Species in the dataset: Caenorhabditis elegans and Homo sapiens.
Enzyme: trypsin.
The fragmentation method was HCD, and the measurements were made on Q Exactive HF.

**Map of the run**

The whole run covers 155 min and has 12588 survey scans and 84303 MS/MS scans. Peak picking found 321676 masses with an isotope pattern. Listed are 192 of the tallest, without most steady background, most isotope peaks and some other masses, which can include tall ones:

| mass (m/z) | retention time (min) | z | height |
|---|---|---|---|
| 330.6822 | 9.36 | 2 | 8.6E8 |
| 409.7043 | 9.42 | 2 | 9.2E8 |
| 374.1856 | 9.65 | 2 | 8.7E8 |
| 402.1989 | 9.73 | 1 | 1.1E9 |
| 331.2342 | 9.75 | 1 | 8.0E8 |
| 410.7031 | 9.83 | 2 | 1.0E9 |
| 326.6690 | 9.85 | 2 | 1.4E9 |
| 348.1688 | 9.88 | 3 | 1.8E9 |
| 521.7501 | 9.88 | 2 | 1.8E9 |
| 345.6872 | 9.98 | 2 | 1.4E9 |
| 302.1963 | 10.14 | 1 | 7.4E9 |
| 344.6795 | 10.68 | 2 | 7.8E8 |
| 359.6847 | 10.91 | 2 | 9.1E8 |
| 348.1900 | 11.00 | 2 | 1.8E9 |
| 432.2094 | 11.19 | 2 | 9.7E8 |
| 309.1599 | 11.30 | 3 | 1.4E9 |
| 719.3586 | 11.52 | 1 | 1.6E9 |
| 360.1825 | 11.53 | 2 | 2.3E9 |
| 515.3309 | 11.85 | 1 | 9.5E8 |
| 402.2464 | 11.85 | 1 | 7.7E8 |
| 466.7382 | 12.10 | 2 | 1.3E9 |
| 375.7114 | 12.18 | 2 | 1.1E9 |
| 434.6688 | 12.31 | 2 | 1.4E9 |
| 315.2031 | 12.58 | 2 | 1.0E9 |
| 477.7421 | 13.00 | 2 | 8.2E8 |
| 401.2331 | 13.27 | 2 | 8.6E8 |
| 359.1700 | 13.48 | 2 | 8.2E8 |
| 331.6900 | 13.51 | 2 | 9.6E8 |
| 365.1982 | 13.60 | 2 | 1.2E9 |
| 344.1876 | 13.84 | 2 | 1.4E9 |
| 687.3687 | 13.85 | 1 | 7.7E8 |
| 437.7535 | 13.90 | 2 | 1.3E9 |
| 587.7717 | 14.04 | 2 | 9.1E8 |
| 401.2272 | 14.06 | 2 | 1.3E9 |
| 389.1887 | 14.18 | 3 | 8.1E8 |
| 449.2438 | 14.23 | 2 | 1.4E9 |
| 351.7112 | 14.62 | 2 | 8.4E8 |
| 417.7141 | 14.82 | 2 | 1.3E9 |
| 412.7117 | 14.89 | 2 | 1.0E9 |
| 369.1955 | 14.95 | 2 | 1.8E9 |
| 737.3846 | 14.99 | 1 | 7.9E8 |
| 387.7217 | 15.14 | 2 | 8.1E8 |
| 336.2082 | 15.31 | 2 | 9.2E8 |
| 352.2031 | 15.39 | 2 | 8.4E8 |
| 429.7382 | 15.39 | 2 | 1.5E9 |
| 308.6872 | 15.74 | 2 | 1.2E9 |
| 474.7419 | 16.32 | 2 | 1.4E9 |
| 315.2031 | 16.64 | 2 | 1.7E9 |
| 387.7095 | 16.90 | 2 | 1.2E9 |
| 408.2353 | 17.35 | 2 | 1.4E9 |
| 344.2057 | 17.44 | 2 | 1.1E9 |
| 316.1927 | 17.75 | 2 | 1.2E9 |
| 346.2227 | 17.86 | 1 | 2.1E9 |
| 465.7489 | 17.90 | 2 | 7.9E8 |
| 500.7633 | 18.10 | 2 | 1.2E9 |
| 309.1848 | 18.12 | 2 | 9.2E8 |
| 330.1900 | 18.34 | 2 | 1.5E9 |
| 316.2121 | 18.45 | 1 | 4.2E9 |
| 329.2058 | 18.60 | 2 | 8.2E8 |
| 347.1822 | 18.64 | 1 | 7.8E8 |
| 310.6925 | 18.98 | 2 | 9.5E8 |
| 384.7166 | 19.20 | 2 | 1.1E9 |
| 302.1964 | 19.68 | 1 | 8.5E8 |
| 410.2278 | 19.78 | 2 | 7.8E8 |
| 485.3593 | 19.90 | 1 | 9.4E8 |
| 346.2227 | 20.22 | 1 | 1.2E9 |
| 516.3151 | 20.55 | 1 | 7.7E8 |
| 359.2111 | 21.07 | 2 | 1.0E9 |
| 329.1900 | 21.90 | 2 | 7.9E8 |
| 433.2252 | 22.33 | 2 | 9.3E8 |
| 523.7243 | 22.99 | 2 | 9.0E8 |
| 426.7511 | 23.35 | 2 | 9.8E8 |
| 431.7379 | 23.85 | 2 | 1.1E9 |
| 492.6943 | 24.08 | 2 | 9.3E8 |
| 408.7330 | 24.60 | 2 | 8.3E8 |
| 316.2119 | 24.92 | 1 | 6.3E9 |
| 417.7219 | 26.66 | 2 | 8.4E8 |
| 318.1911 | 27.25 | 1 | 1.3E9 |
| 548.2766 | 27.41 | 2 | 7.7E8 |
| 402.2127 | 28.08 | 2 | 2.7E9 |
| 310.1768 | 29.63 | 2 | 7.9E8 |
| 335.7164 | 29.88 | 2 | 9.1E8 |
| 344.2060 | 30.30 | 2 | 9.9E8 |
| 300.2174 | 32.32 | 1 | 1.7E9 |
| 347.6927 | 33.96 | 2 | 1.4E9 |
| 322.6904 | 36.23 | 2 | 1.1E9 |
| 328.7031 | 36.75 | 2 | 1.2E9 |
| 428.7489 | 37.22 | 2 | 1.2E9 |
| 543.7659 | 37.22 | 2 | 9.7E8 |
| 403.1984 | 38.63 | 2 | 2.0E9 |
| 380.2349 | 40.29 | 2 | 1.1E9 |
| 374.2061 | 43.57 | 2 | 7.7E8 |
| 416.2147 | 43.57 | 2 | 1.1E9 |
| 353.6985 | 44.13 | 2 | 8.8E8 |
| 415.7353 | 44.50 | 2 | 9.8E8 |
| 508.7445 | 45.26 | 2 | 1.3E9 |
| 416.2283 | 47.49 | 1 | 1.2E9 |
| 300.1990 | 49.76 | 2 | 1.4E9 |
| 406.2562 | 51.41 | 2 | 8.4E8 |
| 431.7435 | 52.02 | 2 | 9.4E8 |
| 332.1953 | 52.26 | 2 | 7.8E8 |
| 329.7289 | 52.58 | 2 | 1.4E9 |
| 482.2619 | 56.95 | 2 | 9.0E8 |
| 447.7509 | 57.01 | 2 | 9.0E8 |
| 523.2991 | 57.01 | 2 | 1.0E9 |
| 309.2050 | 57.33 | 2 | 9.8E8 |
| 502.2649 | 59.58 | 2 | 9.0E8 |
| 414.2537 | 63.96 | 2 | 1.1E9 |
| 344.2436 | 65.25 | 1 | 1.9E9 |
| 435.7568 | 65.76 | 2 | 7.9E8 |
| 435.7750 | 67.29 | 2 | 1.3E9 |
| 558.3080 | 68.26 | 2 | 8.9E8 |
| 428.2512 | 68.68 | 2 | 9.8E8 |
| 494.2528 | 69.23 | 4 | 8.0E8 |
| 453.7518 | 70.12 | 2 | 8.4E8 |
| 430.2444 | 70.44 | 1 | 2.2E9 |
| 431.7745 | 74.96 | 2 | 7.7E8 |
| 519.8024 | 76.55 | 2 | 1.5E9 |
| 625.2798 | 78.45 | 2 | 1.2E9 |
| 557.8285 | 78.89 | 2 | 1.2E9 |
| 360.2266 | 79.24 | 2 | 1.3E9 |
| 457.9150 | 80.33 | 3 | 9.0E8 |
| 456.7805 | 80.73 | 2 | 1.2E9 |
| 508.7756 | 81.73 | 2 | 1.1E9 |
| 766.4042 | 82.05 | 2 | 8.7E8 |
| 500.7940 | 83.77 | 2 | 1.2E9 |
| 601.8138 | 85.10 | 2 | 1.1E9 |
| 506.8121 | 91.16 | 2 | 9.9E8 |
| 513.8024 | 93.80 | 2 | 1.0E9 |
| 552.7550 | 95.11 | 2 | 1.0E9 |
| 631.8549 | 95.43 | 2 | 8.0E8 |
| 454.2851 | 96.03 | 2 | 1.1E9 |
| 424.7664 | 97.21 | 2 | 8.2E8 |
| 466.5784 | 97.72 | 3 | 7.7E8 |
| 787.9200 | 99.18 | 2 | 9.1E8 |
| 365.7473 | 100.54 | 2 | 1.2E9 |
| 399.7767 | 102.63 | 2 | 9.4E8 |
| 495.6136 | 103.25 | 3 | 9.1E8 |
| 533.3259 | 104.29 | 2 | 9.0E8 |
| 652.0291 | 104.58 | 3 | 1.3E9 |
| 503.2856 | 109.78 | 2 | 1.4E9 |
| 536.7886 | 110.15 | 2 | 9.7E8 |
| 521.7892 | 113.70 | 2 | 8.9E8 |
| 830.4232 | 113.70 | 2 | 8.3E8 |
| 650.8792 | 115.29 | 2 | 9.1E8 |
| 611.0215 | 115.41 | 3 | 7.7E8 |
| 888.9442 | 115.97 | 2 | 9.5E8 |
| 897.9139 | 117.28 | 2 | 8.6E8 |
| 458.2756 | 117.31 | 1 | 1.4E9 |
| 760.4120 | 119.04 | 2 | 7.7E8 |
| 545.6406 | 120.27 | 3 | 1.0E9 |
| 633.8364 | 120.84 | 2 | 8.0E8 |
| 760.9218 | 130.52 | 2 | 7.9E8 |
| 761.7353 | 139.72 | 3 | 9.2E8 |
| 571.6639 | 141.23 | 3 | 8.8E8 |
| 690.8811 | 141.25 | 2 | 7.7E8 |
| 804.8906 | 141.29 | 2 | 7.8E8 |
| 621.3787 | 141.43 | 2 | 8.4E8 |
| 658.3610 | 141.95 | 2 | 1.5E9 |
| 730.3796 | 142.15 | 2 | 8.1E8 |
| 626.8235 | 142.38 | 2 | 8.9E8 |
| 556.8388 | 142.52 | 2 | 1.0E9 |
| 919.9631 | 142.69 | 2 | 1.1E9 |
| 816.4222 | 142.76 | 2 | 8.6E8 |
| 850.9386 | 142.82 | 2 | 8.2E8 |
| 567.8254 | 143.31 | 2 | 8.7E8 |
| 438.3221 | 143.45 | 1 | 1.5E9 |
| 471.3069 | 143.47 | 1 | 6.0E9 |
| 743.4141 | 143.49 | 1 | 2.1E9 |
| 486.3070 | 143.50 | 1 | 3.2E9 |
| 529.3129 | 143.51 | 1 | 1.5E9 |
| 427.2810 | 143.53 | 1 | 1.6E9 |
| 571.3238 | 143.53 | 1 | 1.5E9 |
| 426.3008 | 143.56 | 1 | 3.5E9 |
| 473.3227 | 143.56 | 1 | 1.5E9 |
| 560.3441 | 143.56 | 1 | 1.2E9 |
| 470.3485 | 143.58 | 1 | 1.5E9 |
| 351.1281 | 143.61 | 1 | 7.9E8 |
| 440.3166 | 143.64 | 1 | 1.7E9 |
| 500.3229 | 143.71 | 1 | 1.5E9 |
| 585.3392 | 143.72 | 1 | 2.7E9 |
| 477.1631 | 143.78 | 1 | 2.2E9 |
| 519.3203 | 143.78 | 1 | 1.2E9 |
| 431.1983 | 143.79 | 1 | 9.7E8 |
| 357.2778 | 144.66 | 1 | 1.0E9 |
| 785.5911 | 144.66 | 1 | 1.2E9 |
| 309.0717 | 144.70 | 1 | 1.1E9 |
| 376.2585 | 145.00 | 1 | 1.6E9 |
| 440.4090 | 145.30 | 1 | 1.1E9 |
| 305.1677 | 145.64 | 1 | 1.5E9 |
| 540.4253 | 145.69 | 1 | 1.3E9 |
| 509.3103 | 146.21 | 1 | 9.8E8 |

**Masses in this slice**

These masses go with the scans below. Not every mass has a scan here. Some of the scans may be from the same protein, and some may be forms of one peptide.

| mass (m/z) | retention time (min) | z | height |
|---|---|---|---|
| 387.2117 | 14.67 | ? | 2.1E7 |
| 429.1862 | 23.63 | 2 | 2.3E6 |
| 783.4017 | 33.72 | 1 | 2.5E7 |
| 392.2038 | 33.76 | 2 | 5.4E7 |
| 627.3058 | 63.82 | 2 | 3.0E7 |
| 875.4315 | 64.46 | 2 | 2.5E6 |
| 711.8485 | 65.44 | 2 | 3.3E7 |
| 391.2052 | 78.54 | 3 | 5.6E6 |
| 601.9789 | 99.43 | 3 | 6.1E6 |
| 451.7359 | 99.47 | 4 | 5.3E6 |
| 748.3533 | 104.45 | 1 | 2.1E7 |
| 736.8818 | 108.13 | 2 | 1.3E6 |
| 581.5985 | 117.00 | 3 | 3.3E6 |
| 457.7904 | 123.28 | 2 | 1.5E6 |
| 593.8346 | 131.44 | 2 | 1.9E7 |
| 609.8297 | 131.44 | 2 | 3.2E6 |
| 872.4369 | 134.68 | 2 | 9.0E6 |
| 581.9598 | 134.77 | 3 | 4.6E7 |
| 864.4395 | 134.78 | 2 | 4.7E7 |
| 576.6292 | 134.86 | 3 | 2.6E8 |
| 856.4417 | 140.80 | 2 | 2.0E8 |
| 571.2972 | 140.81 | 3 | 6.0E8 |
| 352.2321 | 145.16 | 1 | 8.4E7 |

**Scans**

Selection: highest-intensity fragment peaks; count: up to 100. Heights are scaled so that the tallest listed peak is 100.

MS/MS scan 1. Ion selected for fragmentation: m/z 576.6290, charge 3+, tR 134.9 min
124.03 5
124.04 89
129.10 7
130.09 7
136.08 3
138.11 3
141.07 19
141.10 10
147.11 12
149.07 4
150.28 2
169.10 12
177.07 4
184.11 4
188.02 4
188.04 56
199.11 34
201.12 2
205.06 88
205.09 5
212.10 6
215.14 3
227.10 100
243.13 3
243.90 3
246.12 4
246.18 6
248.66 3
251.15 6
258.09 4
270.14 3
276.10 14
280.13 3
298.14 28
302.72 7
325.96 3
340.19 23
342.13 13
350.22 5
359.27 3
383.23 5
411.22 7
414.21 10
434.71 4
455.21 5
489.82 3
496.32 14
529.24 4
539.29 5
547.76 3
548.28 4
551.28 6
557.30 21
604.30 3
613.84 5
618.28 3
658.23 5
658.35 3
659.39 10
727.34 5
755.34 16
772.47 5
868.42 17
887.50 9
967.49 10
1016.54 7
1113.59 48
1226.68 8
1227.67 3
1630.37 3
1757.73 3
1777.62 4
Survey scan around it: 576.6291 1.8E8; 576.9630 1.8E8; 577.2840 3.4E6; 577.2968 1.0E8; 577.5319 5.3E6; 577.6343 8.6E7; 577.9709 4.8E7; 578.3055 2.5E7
Best match: GM(+15.99)APELPEDLYHLVK [99%]
Matched peaks:
- y1-H2O, 129.10
- y1-NH3, 130.09
- imm. Y, 136.08
- b2-CH4SO, 141.07
- y1, 147.11
- a2, 177.07
- b2, 205.06
- b3-CH4SO, 212.10
- y2, 246.18
- y4++, 248.66
- b3-H2O, 258.09
- b3, 276.10
- internal APE-H2O, 280.13
- internal APE, 298.14
- internal PEL, 340.19
- internal PED, 342.13
- internal HLV, 350.22
- y3, 359.27
- internal APEL, 411.22
- internal LYH, 414.21
- y4, 496.32
- internal DLYH, 529.24
- y9++, 557.30
- y10++, 613.84
- internal PEDLY, 618.28
- y5, 659.39
- internal PEDLYH, 755.34
- y6, 772.47
- y7, 887.50
- y8, 1016.54
- y9, 1113.59
- y10, 1226.68

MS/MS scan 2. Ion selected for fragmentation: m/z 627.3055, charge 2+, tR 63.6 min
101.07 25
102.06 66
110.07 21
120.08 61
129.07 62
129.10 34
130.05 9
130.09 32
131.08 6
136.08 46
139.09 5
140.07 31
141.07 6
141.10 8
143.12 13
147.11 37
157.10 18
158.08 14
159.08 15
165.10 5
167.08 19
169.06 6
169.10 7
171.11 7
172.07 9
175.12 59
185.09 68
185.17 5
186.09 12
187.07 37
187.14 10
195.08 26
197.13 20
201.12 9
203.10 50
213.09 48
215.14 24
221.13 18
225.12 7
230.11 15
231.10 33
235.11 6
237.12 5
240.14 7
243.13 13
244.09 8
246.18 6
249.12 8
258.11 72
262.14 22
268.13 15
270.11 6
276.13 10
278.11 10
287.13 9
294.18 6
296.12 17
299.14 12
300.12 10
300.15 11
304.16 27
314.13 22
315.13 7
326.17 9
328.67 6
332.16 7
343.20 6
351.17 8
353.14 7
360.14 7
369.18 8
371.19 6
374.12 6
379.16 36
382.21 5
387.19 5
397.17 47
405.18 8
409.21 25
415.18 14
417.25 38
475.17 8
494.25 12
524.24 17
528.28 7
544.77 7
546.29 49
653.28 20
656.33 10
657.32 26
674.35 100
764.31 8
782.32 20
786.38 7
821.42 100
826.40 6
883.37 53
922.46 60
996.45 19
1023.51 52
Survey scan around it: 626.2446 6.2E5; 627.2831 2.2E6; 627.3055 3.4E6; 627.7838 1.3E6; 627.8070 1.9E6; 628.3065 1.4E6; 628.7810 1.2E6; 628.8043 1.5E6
Best match: ETTTFQEIER [99%]
Matched peaks:
- imm. Q, 101.07
- a1, 102.06
- imm. F, 120.08
- y1, 175.12
- a2, 203.10
- b2-H2O, 213.09
- b2, 231.10
- y2-NH3, 287.13
- y2, 304.16
- b3-H2O, 314.13
- y5-H2O++, 328.67
- internal FQE, 405.18
- b4-H2O, 415.18
- y3, 417.25
- y4-H2O, 528.28
- y4, 546.29
- y5-H2O, 656.33
- y5-NH3, 657.32
- y5, 674.35
- y6, 821.42
- y7, 922.46
- y8, 1023.51
Probable co-eluting peptide: AGELTEEDFDK/2 at m/z 627.28, with b2 129.07, y1 147.11, b3 258.11, y2 262.14, b4 371.19, y3 409.21, y4 524.24, y5 653.28, y6 782.32, y7 883.37, y8 996.45

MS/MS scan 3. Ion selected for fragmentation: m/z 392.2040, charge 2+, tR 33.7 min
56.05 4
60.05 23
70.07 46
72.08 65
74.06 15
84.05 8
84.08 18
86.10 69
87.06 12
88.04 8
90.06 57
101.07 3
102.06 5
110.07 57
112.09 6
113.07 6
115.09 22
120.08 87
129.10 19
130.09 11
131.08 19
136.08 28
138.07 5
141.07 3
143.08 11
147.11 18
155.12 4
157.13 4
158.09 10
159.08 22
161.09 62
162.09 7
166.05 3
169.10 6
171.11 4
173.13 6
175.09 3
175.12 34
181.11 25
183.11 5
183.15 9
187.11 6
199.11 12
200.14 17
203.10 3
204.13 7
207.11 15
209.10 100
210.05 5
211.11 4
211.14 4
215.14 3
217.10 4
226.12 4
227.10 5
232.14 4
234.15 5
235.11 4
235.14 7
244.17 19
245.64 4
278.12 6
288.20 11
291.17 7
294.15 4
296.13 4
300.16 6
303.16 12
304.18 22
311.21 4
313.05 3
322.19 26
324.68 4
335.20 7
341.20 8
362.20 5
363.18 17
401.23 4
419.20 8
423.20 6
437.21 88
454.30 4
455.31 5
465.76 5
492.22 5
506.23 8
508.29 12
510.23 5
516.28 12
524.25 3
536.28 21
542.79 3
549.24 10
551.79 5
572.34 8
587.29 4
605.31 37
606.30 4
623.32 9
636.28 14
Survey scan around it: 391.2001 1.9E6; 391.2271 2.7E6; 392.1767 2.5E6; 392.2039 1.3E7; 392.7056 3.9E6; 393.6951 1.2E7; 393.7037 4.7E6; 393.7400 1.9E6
Best match: HAIDVSAA [98%]
Matched peaks:
- imm. S, 60.05
- imm. V, 72.08
- imm. L/I, 86.10
- imm. D, 88.04
- y1, 90.06
- imm. H, 110.07
- internal SA-CO, 131.08
- internal SA-H2O, 141.07
- y2-H2O, 143.08
- internal SA, 159.08
- y2, 161.09
- internal VS-H2O, 169.10
- a2, 181.11
- internal VS, 187.11
- b2, 209.10
- internal AID, 300.16
- b6-H2O++, 303.16
- b3-H2O, 304.18
- b3, 322.19
- b4-H2O, 419.20
- b4, 437.21
- a5, 508.29
- b5, 536.28
- b6-H2O, 605.31
- b6, 623.32

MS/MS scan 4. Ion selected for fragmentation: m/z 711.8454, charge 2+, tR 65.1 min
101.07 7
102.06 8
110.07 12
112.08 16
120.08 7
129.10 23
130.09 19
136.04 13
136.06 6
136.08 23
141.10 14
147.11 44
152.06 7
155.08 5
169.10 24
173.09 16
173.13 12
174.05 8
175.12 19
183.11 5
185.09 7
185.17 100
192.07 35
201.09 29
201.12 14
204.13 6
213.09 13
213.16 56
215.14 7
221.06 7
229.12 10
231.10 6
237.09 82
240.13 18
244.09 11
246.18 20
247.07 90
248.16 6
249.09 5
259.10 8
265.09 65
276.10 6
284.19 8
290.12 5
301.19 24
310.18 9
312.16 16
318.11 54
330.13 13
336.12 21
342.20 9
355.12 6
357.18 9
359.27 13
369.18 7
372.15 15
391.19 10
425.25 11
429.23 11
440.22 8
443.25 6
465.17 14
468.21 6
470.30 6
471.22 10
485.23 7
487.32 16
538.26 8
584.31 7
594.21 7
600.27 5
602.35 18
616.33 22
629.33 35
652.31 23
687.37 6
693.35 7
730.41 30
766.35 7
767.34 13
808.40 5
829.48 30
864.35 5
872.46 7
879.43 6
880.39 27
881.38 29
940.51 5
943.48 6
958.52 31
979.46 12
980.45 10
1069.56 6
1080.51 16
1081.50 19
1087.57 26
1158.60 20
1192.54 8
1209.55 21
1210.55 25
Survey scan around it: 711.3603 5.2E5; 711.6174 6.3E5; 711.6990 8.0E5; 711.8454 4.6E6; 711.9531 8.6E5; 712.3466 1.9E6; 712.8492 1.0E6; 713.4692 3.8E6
Best match: M(+31.99)TAEEVQDQIVK [85%]
Matched peaks:
- imm. Q, 101.07
- imm. E, 102.06
- y1-H2O, 129.10
- y1-NH3, 130.09
- a1, 136.04
- y1, 147.11
- a2, 237.09
- y2, 246.18
- b2-H2O, 247.07
- b2, 265.09
- b3-H2O, 318.11
- internal AEE, 330.13
- b3, 336.12
- internal EVQ, 357.18
- y3, 359.27
- internal QDQ, 372.15
- b4, 465.17
- y4-NH3, 470.30
- internal VQDQ, 471.22
- internal QDQI, 485.23
- y4, 487.32
- b5, 594.21
- y5, 602.35
- y6, 730.41
- y7, 829.48
- y8-H2O, 940.51
- y8, 958.52
- y9-H2O, 1069.56
- y9, 1087.57
- y10, 1158.60

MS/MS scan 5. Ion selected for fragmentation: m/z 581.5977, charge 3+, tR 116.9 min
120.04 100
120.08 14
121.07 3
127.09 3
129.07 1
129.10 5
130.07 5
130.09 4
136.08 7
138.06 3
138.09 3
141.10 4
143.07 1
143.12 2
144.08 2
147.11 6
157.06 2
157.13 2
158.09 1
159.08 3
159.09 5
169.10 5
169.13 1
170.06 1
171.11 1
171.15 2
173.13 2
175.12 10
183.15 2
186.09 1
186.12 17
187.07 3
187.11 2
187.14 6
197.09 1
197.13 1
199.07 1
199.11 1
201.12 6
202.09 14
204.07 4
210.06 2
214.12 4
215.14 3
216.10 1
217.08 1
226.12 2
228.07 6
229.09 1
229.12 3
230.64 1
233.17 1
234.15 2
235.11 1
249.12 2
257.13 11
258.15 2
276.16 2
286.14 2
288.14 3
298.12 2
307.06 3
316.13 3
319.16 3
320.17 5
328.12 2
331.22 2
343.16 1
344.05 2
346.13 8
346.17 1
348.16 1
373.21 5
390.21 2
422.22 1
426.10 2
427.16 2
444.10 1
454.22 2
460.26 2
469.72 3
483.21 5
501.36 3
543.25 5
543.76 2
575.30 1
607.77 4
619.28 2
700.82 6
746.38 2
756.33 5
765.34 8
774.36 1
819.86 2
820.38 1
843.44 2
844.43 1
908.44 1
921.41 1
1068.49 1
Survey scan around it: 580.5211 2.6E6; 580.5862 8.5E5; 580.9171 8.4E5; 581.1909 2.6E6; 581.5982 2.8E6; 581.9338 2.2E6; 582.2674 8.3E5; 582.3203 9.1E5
Best match: NVEWEFFTDDERR [99%]
Matched peaks:
- imm. F, 120.08
- y1-NH3, 158.09
- imm. W, 159.09
- y1, 175.12
- a2, 186.12
- b2-NH3, 197.09
- b2, 214.12
- y3++, 230.64
- y2, 331.22
- b3, 343.16
- y3, 460.26
- y7++, 469.72
- y8++, 543.25
- y9++, 607.77
- y10++, 700.82
- y11-H2O++, 756.33
- y11++, 765.34
- y7-NH3, 921.41

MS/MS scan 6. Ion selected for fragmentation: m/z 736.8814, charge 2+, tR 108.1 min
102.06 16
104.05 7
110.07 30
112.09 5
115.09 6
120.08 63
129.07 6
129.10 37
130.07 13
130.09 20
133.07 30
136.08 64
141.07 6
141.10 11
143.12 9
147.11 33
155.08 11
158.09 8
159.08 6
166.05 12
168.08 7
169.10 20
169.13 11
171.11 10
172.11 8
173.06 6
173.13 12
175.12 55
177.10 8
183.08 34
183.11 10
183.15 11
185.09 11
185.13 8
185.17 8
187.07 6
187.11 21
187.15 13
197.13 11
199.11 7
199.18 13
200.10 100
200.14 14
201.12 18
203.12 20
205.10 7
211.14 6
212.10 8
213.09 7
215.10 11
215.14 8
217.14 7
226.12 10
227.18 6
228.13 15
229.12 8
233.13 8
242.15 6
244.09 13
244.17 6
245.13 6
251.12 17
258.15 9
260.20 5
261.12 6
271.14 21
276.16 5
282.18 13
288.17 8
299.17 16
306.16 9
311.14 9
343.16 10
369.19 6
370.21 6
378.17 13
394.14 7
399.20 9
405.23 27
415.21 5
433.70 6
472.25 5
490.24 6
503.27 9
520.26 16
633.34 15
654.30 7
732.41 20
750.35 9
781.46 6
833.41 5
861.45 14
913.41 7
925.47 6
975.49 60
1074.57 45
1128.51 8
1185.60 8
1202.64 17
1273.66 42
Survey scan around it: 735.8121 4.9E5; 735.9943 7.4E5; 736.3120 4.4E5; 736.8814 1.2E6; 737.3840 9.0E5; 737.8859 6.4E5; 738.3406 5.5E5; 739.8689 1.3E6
Best match: AQAQVNEVIDVMR [99%]
Matched peaks:
- imm. E, 102.06
- imm. M, 104.05
- imm. R-NH3, 112.09
- y1-NH3, 158.09
- a2, 172.11
- y1, 175.12
- b2-NH3, 183.08
- b2, 200.10
- b3, 271.14
- internal AQV, 299.17
- y2, 306.16
- internal VNE, 343.16
- b4, 399.20
- y3, 405.23
- y4, 520.26
- y5, 633.34
- y6, 732.41
- y7, 861.45
- y8, 975.49
- y9, 1074.57
- y10-NH3, 1185.60
- y10, 1202.64
- y11, 1273.66

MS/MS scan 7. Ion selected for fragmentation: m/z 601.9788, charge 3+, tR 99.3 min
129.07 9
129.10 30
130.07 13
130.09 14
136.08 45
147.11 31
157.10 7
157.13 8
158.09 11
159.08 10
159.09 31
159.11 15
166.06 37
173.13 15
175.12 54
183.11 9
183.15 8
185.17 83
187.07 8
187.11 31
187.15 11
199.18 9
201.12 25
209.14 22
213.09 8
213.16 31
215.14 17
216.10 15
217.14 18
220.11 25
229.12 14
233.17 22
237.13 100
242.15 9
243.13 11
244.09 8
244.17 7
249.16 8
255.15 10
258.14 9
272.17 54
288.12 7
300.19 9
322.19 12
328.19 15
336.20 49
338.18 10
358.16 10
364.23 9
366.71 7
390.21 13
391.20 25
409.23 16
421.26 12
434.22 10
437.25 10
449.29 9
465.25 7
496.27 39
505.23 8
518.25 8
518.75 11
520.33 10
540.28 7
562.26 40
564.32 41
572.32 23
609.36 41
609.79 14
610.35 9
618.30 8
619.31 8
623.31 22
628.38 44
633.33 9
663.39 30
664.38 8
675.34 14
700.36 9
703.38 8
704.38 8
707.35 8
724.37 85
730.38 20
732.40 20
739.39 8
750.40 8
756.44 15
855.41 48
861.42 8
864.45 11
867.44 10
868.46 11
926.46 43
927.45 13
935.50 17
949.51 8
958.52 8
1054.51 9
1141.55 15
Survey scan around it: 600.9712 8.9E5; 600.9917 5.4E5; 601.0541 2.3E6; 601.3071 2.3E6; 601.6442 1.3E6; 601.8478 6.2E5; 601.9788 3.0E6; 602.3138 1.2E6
Best match: VHVIDVSQAMDLSHPR [99%]
Matched peaks:
- y1-NH3, 158.09
- internal VS-CO, 159.11
- internal LS-CO, 173.13
- y1, 175.12
- internal LS-H2O, 183.11
- internal VI-CO, 185.17
- internal VS, 187.11
- internal LS, 201.12
- a2, 209.14
- internal VI, 213.16
- internal SQ, 216.10
- internal ID, 229.12
- b2, 237.13
- y2-NH3, 255.15
- y2, 272.17
- internal VID, 328.19
- b3, 336.20
- internal LSH, 338.18
- b7-H2O++, 366.71
- y3, 409.23
- b4, 449.29
- internal HVID, 465.25
- y4, 496.27
- y9-H2O++, 518.75
- b5, 564.32
- y5, 609.36
- b6, 663.39
- y6-NH3, 707.35
- y6, 724.37
- b7-H2O, 732.40
- y7, 855.41
- y8, 926.46
- b9, 949.51
- y9, 1054.51
- y10, 1141.55

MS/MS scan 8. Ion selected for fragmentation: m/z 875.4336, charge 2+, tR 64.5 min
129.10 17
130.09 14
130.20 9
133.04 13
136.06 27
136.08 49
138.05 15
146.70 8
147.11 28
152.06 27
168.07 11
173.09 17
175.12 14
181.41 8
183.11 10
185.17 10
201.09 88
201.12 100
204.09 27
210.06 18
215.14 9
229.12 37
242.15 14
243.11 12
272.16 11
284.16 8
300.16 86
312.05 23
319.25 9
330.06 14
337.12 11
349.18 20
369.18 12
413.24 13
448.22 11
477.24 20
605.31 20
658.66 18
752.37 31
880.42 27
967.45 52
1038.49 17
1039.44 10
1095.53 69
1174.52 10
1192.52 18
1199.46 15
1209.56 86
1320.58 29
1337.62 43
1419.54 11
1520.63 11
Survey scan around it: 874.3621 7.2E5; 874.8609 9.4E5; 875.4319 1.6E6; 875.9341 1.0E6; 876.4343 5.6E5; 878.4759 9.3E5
Best match: AEVLQNGASQFQQSSR [99%]
Matched peaks:
- a2, 173.09
- y1, 175.12
- b2, 201.09
- internal EV-CO, 201.12
- internal EV, 229.12
- internal LQ, 242.15
- internal QN, 243.11
- a3, 272.16
- b3, 300.16
- y3, 349.18
- b4, 413.24
- y4, 477.24
- y5, 605.31
- y6, 752.37
- y7, 880.42
- y8, 967.45
- y9, 1038.49
- y10, 1095.53
- y11-NH3, 1192.52
- y11, 1209.56
- y12-NH3, 1320.58
- y12, 1337.62

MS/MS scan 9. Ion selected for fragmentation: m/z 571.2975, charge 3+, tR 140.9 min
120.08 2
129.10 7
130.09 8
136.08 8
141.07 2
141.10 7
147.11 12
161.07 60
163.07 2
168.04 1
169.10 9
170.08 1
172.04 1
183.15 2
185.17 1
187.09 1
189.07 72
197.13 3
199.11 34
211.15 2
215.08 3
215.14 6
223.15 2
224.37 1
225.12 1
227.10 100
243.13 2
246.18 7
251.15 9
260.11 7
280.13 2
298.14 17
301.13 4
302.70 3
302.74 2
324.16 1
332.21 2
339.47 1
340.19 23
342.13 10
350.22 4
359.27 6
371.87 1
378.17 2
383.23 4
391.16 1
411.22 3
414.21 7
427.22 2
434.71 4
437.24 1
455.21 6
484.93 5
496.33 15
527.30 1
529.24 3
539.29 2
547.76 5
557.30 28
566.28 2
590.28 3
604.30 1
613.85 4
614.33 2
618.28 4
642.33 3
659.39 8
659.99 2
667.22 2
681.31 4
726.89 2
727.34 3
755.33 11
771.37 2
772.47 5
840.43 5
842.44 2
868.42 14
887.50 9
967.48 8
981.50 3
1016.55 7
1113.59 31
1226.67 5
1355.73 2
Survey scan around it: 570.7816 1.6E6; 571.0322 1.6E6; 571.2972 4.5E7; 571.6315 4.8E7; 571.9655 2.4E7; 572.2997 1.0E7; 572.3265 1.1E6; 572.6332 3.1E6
Relative to scan 1, this peptide measures about 15.99 Da lighter. Shared peaks include that scan's y5, y6, y7, y8, y9, y9++, y10 and y10++. Shifted by that mass: scan 1's b2 to 189.07, b3 to 260.11.
Best match: GMAPELPEDLYHLVK [99%]
Matched peaks:
- y1-H2O, 129.10
- y1-NH3, 130.09
- imm. Y, 136.08
- internal AP-CO, 141.10
- y1, 147.11
- a2, 161.07
- internal AP, 169.10
- internal LP-CO, 183.15
- b2, 189.07
- internal PE-CO, 199.11
- internal LP, 211.15
- internal EL-CO, 215.14
- internal HL-CO, 223.15
- internal EL-H2O, 225.12
- internal PE, 227.10
- internal EL, 243.13
- y2, 246.18
- internal HL, 251.15
- b3, 260.11
- internal APE-H2O, 280.13
- internal APE, 298.14
- internal YH, 301.13
- internal PEL, 340.19
- internal PED, 342.13
- internal HLV, 350.22
- y3, 359.27
- internal APEL, 411.22
- internal LYH, 414.21
- internal PELP, 437.24
- y12+++, 484.93
- y4, 496.33
- internal LYHL, 527.30
- internal DLYH, 529.24
- y9++, 557.30
- y10++, 613.85
- internal PEDLY, 618.28
- y5, 659.39
- internal PELPED, 681.31
- y12++, 726.89
- internal PEDLYH, 755.33
- y6, 772.47
- y7, 887.50
- y8, 1016.55
- y9, 1113.59
- y10, 1226.67
- y11, 1355.73

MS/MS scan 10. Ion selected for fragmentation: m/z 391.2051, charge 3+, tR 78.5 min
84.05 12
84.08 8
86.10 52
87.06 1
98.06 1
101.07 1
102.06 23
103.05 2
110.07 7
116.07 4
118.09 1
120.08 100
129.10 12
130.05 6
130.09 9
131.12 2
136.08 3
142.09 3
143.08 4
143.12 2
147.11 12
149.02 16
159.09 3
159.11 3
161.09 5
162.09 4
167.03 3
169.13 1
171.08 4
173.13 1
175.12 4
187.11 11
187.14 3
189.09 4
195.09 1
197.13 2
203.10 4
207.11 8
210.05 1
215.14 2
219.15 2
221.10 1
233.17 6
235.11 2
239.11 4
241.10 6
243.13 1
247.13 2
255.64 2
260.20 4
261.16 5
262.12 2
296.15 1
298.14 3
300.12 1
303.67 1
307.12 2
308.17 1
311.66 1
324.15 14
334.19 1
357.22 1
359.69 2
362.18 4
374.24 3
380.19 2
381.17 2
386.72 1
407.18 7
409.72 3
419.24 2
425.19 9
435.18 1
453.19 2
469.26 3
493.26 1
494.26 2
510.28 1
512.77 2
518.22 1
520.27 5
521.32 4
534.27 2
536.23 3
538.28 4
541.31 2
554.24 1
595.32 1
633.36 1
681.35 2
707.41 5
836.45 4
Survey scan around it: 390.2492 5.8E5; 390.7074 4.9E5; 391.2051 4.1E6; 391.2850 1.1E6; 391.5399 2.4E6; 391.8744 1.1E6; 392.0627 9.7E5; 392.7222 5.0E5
Best match: FSTEK(+58.01)FNLK [75%]
Matched peaks:
- imm. E-H2O, 84.05
- imm. K-NH3, 84.08
- imm. L/I, 86.10
- imm. N, 87.06
- imm. E, 102.06
- imm. F, 120.08
- y1-H2O, 129.10
- y1-NH3, 130.09
- y1, 147.11
- internal ST-CO, 161.09
- internal ST-H2O, 171.08
- internal ST, 189.09
- a2, 207.11
- b2, 235.11
- y2, 260.20
- y4++, 261.16
- internal FN, 262.12
- y3-NH3, 357.22
- y3, 374.24
- y6-H2O++, 409.72
- y7++, 469.26
- y8++, 512.77
- y5, 707.41
- y6, 836.45

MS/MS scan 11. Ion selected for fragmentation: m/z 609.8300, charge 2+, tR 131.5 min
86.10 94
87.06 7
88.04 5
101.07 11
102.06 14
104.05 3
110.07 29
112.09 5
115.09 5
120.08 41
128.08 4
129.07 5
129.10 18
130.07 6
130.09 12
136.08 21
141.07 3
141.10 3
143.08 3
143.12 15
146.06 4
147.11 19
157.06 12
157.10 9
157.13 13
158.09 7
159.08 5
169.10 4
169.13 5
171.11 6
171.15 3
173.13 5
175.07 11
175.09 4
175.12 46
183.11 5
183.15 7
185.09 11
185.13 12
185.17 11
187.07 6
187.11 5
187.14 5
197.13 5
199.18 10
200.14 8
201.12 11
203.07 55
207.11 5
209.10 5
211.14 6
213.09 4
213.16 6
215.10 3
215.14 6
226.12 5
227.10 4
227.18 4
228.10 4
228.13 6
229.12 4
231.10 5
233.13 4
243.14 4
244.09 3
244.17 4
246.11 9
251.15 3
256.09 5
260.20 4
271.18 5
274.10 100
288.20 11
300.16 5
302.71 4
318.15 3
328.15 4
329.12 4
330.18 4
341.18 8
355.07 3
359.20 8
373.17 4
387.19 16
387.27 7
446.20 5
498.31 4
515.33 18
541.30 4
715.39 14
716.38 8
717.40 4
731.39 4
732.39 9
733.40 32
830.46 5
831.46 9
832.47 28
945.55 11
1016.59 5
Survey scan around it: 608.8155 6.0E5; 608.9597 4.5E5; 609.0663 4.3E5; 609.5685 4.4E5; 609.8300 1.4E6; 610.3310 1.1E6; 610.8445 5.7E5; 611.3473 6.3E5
Best match: SDALVW(+31.99)QVIR [90%]
Matched peaks:
- imm. L/I, 86.10
- imm. D, 88.04
- imm. Q, 101.07
- imm. R-NH3, 112.09
- internal AL-CO, 157.13
- y1-NH3, 158.09
- internal DA-CO, 159.08
- a2, 175.07
- y1, 175.12
- internal AL, 185.13
- internal LV-CO, 185.17
- internal DA, 187.07
- internal QV-CO, 200.14
- b2, 203.07
- internal LV, 213.16
- internal QV, 228.13
- a3, 246.11
- b3-H2O, 256.09
- y2-NH3, 271.18
- b3, 274.10
- y2, 288.20
- internal DAL, 300.16
- internal VW(+31.99), 318.15
- b4, 387.19
- y3, 387.27
- internal VW(+31.99)Q, 446.20
- y4-NH3, 498.31
- y4, 515.33
- y5-NH3, 716.38
- y5, 733.40
- y6, 832.47
- y7, 945.55
- y8, 1016.59

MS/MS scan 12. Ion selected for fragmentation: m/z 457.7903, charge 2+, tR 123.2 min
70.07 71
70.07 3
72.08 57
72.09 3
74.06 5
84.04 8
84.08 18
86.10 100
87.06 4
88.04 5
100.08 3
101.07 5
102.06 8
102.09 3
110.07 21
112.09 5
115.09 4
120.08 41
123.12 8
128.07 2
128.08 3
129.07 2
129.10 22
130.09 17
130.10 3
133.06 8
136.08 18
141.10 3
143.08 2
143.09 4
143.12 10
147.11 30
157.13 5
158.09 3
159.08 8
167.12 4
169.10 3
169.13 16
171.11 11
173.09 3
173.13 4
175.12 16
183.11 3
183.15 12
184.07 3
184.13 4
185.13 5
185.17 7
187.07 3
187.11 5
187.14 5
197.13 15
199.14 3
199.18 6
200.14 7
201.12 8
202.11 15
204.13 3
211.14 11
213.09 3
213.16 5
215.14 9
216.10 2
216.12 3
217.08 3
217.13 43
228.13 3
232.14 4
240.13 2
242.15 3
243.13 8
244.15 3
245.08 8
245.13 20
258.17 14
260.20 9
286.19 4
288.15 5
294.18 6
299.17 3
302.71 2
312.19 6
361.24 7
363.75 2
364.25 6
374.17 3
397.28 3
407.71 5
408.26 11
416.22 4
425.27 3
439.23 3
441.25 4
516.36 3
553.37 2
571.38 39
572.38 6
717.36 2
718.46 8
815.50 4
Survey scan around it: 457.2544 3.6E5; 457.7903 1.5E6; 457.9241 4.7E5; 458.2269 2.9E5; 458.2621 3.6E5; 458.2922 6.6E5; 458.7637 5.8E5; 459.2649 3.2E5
Best match: VPFPLTLK [99%]
Matched peaks:
- imm. P, 70.07
- imm. V, 72.08
- imm. T, 74.06
- imm. K-NH3, 84.08
- imm. L/I, 86.10
- imm. F, 120.08
- y1-H2O, 129.10
- y1-NH3, 130.09
- y1, 147.11
- a2, 169.13
- internal PL-CO, 183.15
- internal LT-CO, 187.14
- b2, 197.13
- internal PL, 211.14
- internal LT, 215.14
- internal PF-CO, 217.13
- internal PF, 245.13
- y2, 260.20
- y5++, 286.19
- internal PLT-H2O, 294.18
- internal PLT, 312.19
- y3, 361.24
- y7++, 408.26
- internal PLTL, 425.27
- b4, 441.25
- y5-H2O, 553.37
- y5, 571.38
- y6, 718.46
- y7, 815.50

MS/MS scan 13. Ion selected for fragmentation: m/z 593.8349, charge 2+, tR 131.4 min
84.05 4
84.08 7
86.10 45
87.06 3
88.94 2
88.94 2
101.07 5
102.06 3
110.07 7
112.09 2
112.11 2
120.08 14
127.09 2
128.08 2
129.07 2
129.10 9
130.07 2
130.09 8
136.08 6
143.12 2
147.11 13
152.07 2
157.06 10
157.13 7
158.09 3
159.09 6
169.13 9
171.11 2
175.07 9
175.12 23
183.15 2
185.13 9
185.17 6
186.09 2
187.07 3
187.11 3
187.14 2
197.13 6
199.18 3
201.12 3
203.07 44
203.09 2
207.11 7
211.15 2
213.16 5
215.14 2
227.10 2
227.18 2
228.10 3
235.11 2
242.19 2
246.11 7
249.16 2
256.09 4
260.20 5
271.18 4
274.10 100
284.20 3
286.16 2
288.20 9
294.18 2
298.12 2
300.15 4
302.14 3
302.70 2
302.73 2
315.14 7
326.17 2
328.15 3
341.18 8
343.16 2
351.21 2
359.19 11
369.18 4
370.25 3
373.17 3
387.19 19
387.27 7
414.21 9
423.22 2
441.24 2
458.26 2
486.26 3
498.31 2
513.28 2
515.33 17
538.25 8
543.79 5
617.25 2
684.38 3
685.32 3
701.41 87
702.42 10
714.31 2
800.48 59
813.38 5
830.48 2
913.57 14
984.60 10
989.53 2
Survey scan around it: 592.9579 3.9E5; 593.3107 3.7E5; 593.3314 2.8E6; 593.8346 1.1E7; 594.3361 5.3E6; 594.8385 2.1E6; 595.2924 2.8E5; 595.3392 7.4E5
Compared with scan 11, this peptide measures about 31.99 Da lighter. Shared peaks include that scan's b2, b3, b4, y1, y2, y3 and y4. Moved by the same mass: that scan's y5 to 701.41, y6 to 800.48, y7 to 913.57, y8 to 984.60.
Best match: SDALVWQVIR [99%]
Matched peaks:
- imm. Q-NH3, 84.05
- imm. L/I, 86.10
- imm. Q, 101.07
- imm. R-NH3, 112.09
- internal AL-CO, 157.13
- y1-NH3, 158.09
- imm. W, 159.09
- a2, 175.07
- y1, 175.12
- internal AL, 185.13
- internal LV-CO, 185.17
- internal DA, 187.07
- b2, 203.07
- internal LV, 213.16
- a3, 246.11
- b3-H2O, 256.09
- y2-NH3, 271.18
- b3, 274.10
- internal ALV, 284.20
- internal VW, 286.16
- y2, 288.20
- internal DAL, 300.15
- internal WQ, 315.14
- y5++, 351.21
- a4, 359.19
- b4-H2O, 369.18
- y3-NH3, 370.25
- b4, 387.19
- y3, 387.27
- internal VWQ, 414.21
- a5, 458.26
- b5, 486.26
- y4-NH3, 498.31
- internal VWQV, 513.28
- y4, 515.33
- y5-NH3, 684.38
- y5, 701.41
- y6, 800.48
- y7, 913.57
- y8, 984.60

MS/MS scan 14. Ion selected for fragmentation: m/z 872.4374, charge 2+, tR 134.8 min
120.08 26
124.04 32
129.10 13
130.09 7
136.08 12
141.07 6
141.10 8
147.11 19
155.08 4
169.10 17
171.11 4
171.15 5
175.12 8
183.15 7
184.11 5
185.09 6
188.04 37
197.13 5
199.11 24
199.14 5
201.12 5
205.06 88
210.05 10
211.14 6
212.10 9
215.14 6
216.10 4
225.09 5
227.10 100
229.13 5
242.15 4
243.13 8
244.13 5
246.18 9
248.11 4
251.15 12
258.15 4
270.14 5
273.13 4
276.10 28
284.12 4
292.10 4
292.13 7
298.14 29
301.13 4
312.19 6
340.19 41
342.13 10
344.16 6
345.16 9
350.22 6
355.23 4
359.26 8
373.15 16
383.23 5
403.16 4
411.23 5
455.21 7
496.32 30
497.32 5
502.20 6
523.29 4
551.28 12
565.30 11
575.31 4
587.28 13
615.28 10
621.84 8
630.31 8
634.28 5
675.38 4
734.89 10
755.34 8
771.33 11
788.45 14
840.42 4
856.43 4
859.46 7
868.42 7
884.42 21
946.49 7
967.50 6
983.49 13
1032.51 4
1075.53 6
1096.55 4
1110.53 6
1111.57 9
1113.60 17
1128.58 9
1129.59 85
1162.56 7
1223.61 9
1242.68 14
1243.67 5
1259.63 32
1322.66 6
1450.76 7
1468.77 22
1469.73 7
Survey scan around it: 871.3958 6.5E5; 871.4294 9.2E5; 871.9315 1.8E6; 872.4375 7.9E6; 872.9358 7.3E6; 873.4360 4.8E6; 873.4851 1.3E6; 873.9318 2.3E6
Best match: GM(+15.99)APELP(+15.99)EDLYHLVK [45%]
Matched peaks:
- y1-H2O, 129.10
- y1-NH3, 130.09
- imm. Y, 136.08
- b2-CH4SO, 141.07
- y1, 147.11
- b2, 205.06
- b3-CH4SO, 212.10
- y2, 246.18
- a3, 248.11
- b3, 276.10
- internal APE, 298.14
- internal PEL, 340.19
- a4, 345.16
- internal HLV, 350.22
- y3, 359.26
- b4, 373.15
- internal APEL, 411.23
- y4, 496.32
- b5, 502.20
- b6-CH4SO, 551.28
- y9++, 565.30
- a6, 587.28
- b6, 615.28
- y10++, 621.84
- y12++, 734.89
- internal P(+15.99)EDLYH, 771.33
- y9-H2O, 1111.57
- y9, 1129.59
- y10, 1242.68
- y12-H2O, 1450.76
- y12, 1468.77

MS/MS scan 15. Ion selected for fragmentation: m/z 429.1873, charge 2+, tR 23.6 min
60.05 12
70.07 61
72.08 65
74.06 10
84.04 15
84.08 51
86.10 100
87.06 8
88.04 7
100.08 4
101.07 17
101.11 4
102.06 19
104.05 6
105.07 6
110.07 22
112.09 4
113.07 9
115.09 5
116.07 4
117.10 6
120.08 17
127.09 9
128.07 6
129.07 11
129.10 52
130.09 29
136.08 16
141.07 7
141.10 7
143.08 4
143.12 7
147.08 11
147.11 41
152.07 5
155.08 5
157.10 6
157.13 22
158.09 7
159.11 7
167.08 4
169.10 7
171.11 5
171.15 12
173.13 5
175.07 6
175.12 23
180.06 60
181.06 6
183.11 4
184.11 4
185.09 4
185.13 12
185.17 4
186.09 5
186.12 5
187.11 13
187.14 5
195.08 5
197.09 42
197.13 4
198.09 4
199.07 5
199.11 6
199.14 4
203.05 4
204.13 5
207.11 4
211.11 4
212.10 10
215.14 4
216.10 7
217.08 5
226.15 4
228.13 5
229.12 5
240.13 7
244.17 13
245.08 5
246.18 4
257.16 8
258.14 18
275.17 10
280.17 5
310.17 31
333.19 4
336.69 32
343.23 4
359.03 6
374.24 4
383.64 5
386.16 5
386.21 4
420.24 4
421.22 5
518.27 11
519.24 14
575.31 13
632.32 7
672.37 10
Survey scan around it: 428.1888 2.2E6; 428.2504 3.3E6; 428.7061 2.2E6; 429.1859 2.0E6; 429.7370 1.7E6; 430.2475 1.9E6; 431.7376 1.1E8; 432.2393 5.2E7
Best match: unidentified

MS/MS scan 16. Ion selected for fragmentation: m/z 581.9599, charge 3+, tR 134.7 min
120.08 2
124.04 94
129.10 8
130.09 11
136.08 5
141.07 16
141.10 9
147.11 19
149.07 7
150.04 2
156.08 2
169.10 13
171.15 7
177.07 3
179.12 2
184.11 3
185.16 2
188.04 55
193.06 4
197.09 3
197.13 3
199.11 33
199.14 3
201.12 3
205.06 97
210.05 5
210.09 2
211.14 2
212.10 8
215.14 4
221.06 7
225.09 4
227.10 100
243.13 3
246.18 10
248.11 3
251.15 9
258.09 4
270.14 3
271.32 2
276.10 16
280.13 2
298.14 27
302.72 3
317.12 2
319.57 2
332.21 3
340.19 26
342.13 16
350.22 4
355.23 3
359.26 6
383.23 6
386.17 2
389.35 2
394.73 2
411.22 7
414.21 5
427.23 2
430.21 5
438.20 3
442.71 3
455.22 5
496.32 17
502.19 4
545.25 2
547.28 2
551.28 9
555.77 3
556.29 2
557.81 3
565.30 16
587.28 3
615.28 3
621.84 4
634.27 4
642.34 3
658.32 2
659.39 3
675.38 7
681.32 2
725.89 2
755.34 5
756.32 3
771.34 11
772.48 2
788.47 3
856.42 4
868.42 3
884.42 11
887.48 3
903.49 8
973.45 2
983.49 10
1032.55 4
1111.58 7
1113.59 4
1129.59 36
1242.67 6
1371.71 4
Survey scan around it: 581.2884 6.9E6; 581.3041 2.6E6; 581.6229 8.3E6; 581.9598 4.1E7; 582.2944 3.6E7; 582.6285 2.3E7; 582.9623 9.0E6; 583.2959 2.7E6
Best match: unknown

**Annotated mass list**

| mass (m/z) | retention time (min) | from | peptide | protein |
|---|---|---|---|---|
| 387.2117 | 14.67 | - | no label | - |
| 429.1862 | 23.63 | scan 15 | no label | - |
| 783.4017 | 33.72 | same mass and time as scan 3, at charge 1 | HAIDVSAA | rpl-28 |
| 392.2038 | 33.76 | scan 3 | HAIDVSAA | rpl-28 |
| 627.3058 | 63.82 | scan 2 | ETTTFQEIER | pam-1 |
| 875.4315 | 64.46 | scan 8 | AEVLQNGASQFQQSSR | Synaptobrevin-like protein (Q7KIS0) |
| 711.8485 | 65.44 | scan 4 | M(+31.99)TAEEVQDQIVK | rps-13 |
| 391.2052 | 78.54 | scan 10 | FSTEK(+58.01)FNLK (uncertain) | rpl-28, if the peptide is right |
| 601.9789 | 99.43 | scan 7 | VHVIDVSQAMDLSHPR | riok-3 |
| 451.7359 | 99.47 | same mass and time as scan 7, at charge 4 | VHVIDVSQAMDLSHPR | riok-3 |
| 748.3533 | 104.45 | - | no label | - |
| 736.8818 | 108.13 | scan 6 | AQAQVNEVIDVMR | Synaptobrevin-like protein (Q7KIS0) |
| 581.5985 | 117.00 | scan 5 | NVEWEFFTDDERR | riok-3 |
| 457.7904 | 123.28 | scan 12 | VPFPLTLK | emc-3 |
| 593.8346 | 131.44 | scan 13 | SDALVWQVIR | rpl-28 |
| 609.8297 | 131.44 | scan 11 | SDALVW(+31.99)QVIR | rpl-28 |
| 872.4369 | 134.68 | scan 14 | GM(+15.99)APELP(+15.99)EDLYHLVK (only a guess) | rps-13, if the peptide is right |
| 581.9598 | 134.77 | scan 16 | no label | - |
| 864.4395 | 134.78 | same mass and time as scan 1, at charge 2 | GM(+15.99)APELPEDLYHLVK | rps-13 |
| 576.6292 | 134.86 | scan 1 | GM(+15.99)APELPEDLYHLVK | rps-13 |
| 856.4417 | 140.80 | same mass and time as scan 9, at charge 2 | GMAPELPEDLYHLVK | rps-13 |
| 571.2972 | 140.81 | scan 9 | GMAPELPEDLYHLVK | rps-13 |
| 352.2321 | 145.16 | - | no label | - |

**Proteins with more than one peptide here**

- Scans 1, 4 and 9: 2 peptides of Small ribosomal subunit protein uS15 (rps-13, P51404). These scans cover residues 28-39 and 79-93 of its 151 residues. Scan 14 may belong here too.
- Scans 3, 11 and 13: 2 peptides of Large ribosomal subunit protein eL28 (rpl-28, Q21930). These scans cover residues 2-11 and 49-56 of its 126 residues. Scan 10 may belong here too.
- Scans 5 and 7: 2 peptides of Serine/threonine-protein kinase RIO3 (riok-3, P34649). These scans cover residues 353-365 and 402-417 of its 510 residues.
- Scans 6 and 8: 2 peptides of Synaptobrevin-like protein (Q7KIS0). These scans cover residues 37-49 and 69-84 of its 118 residues.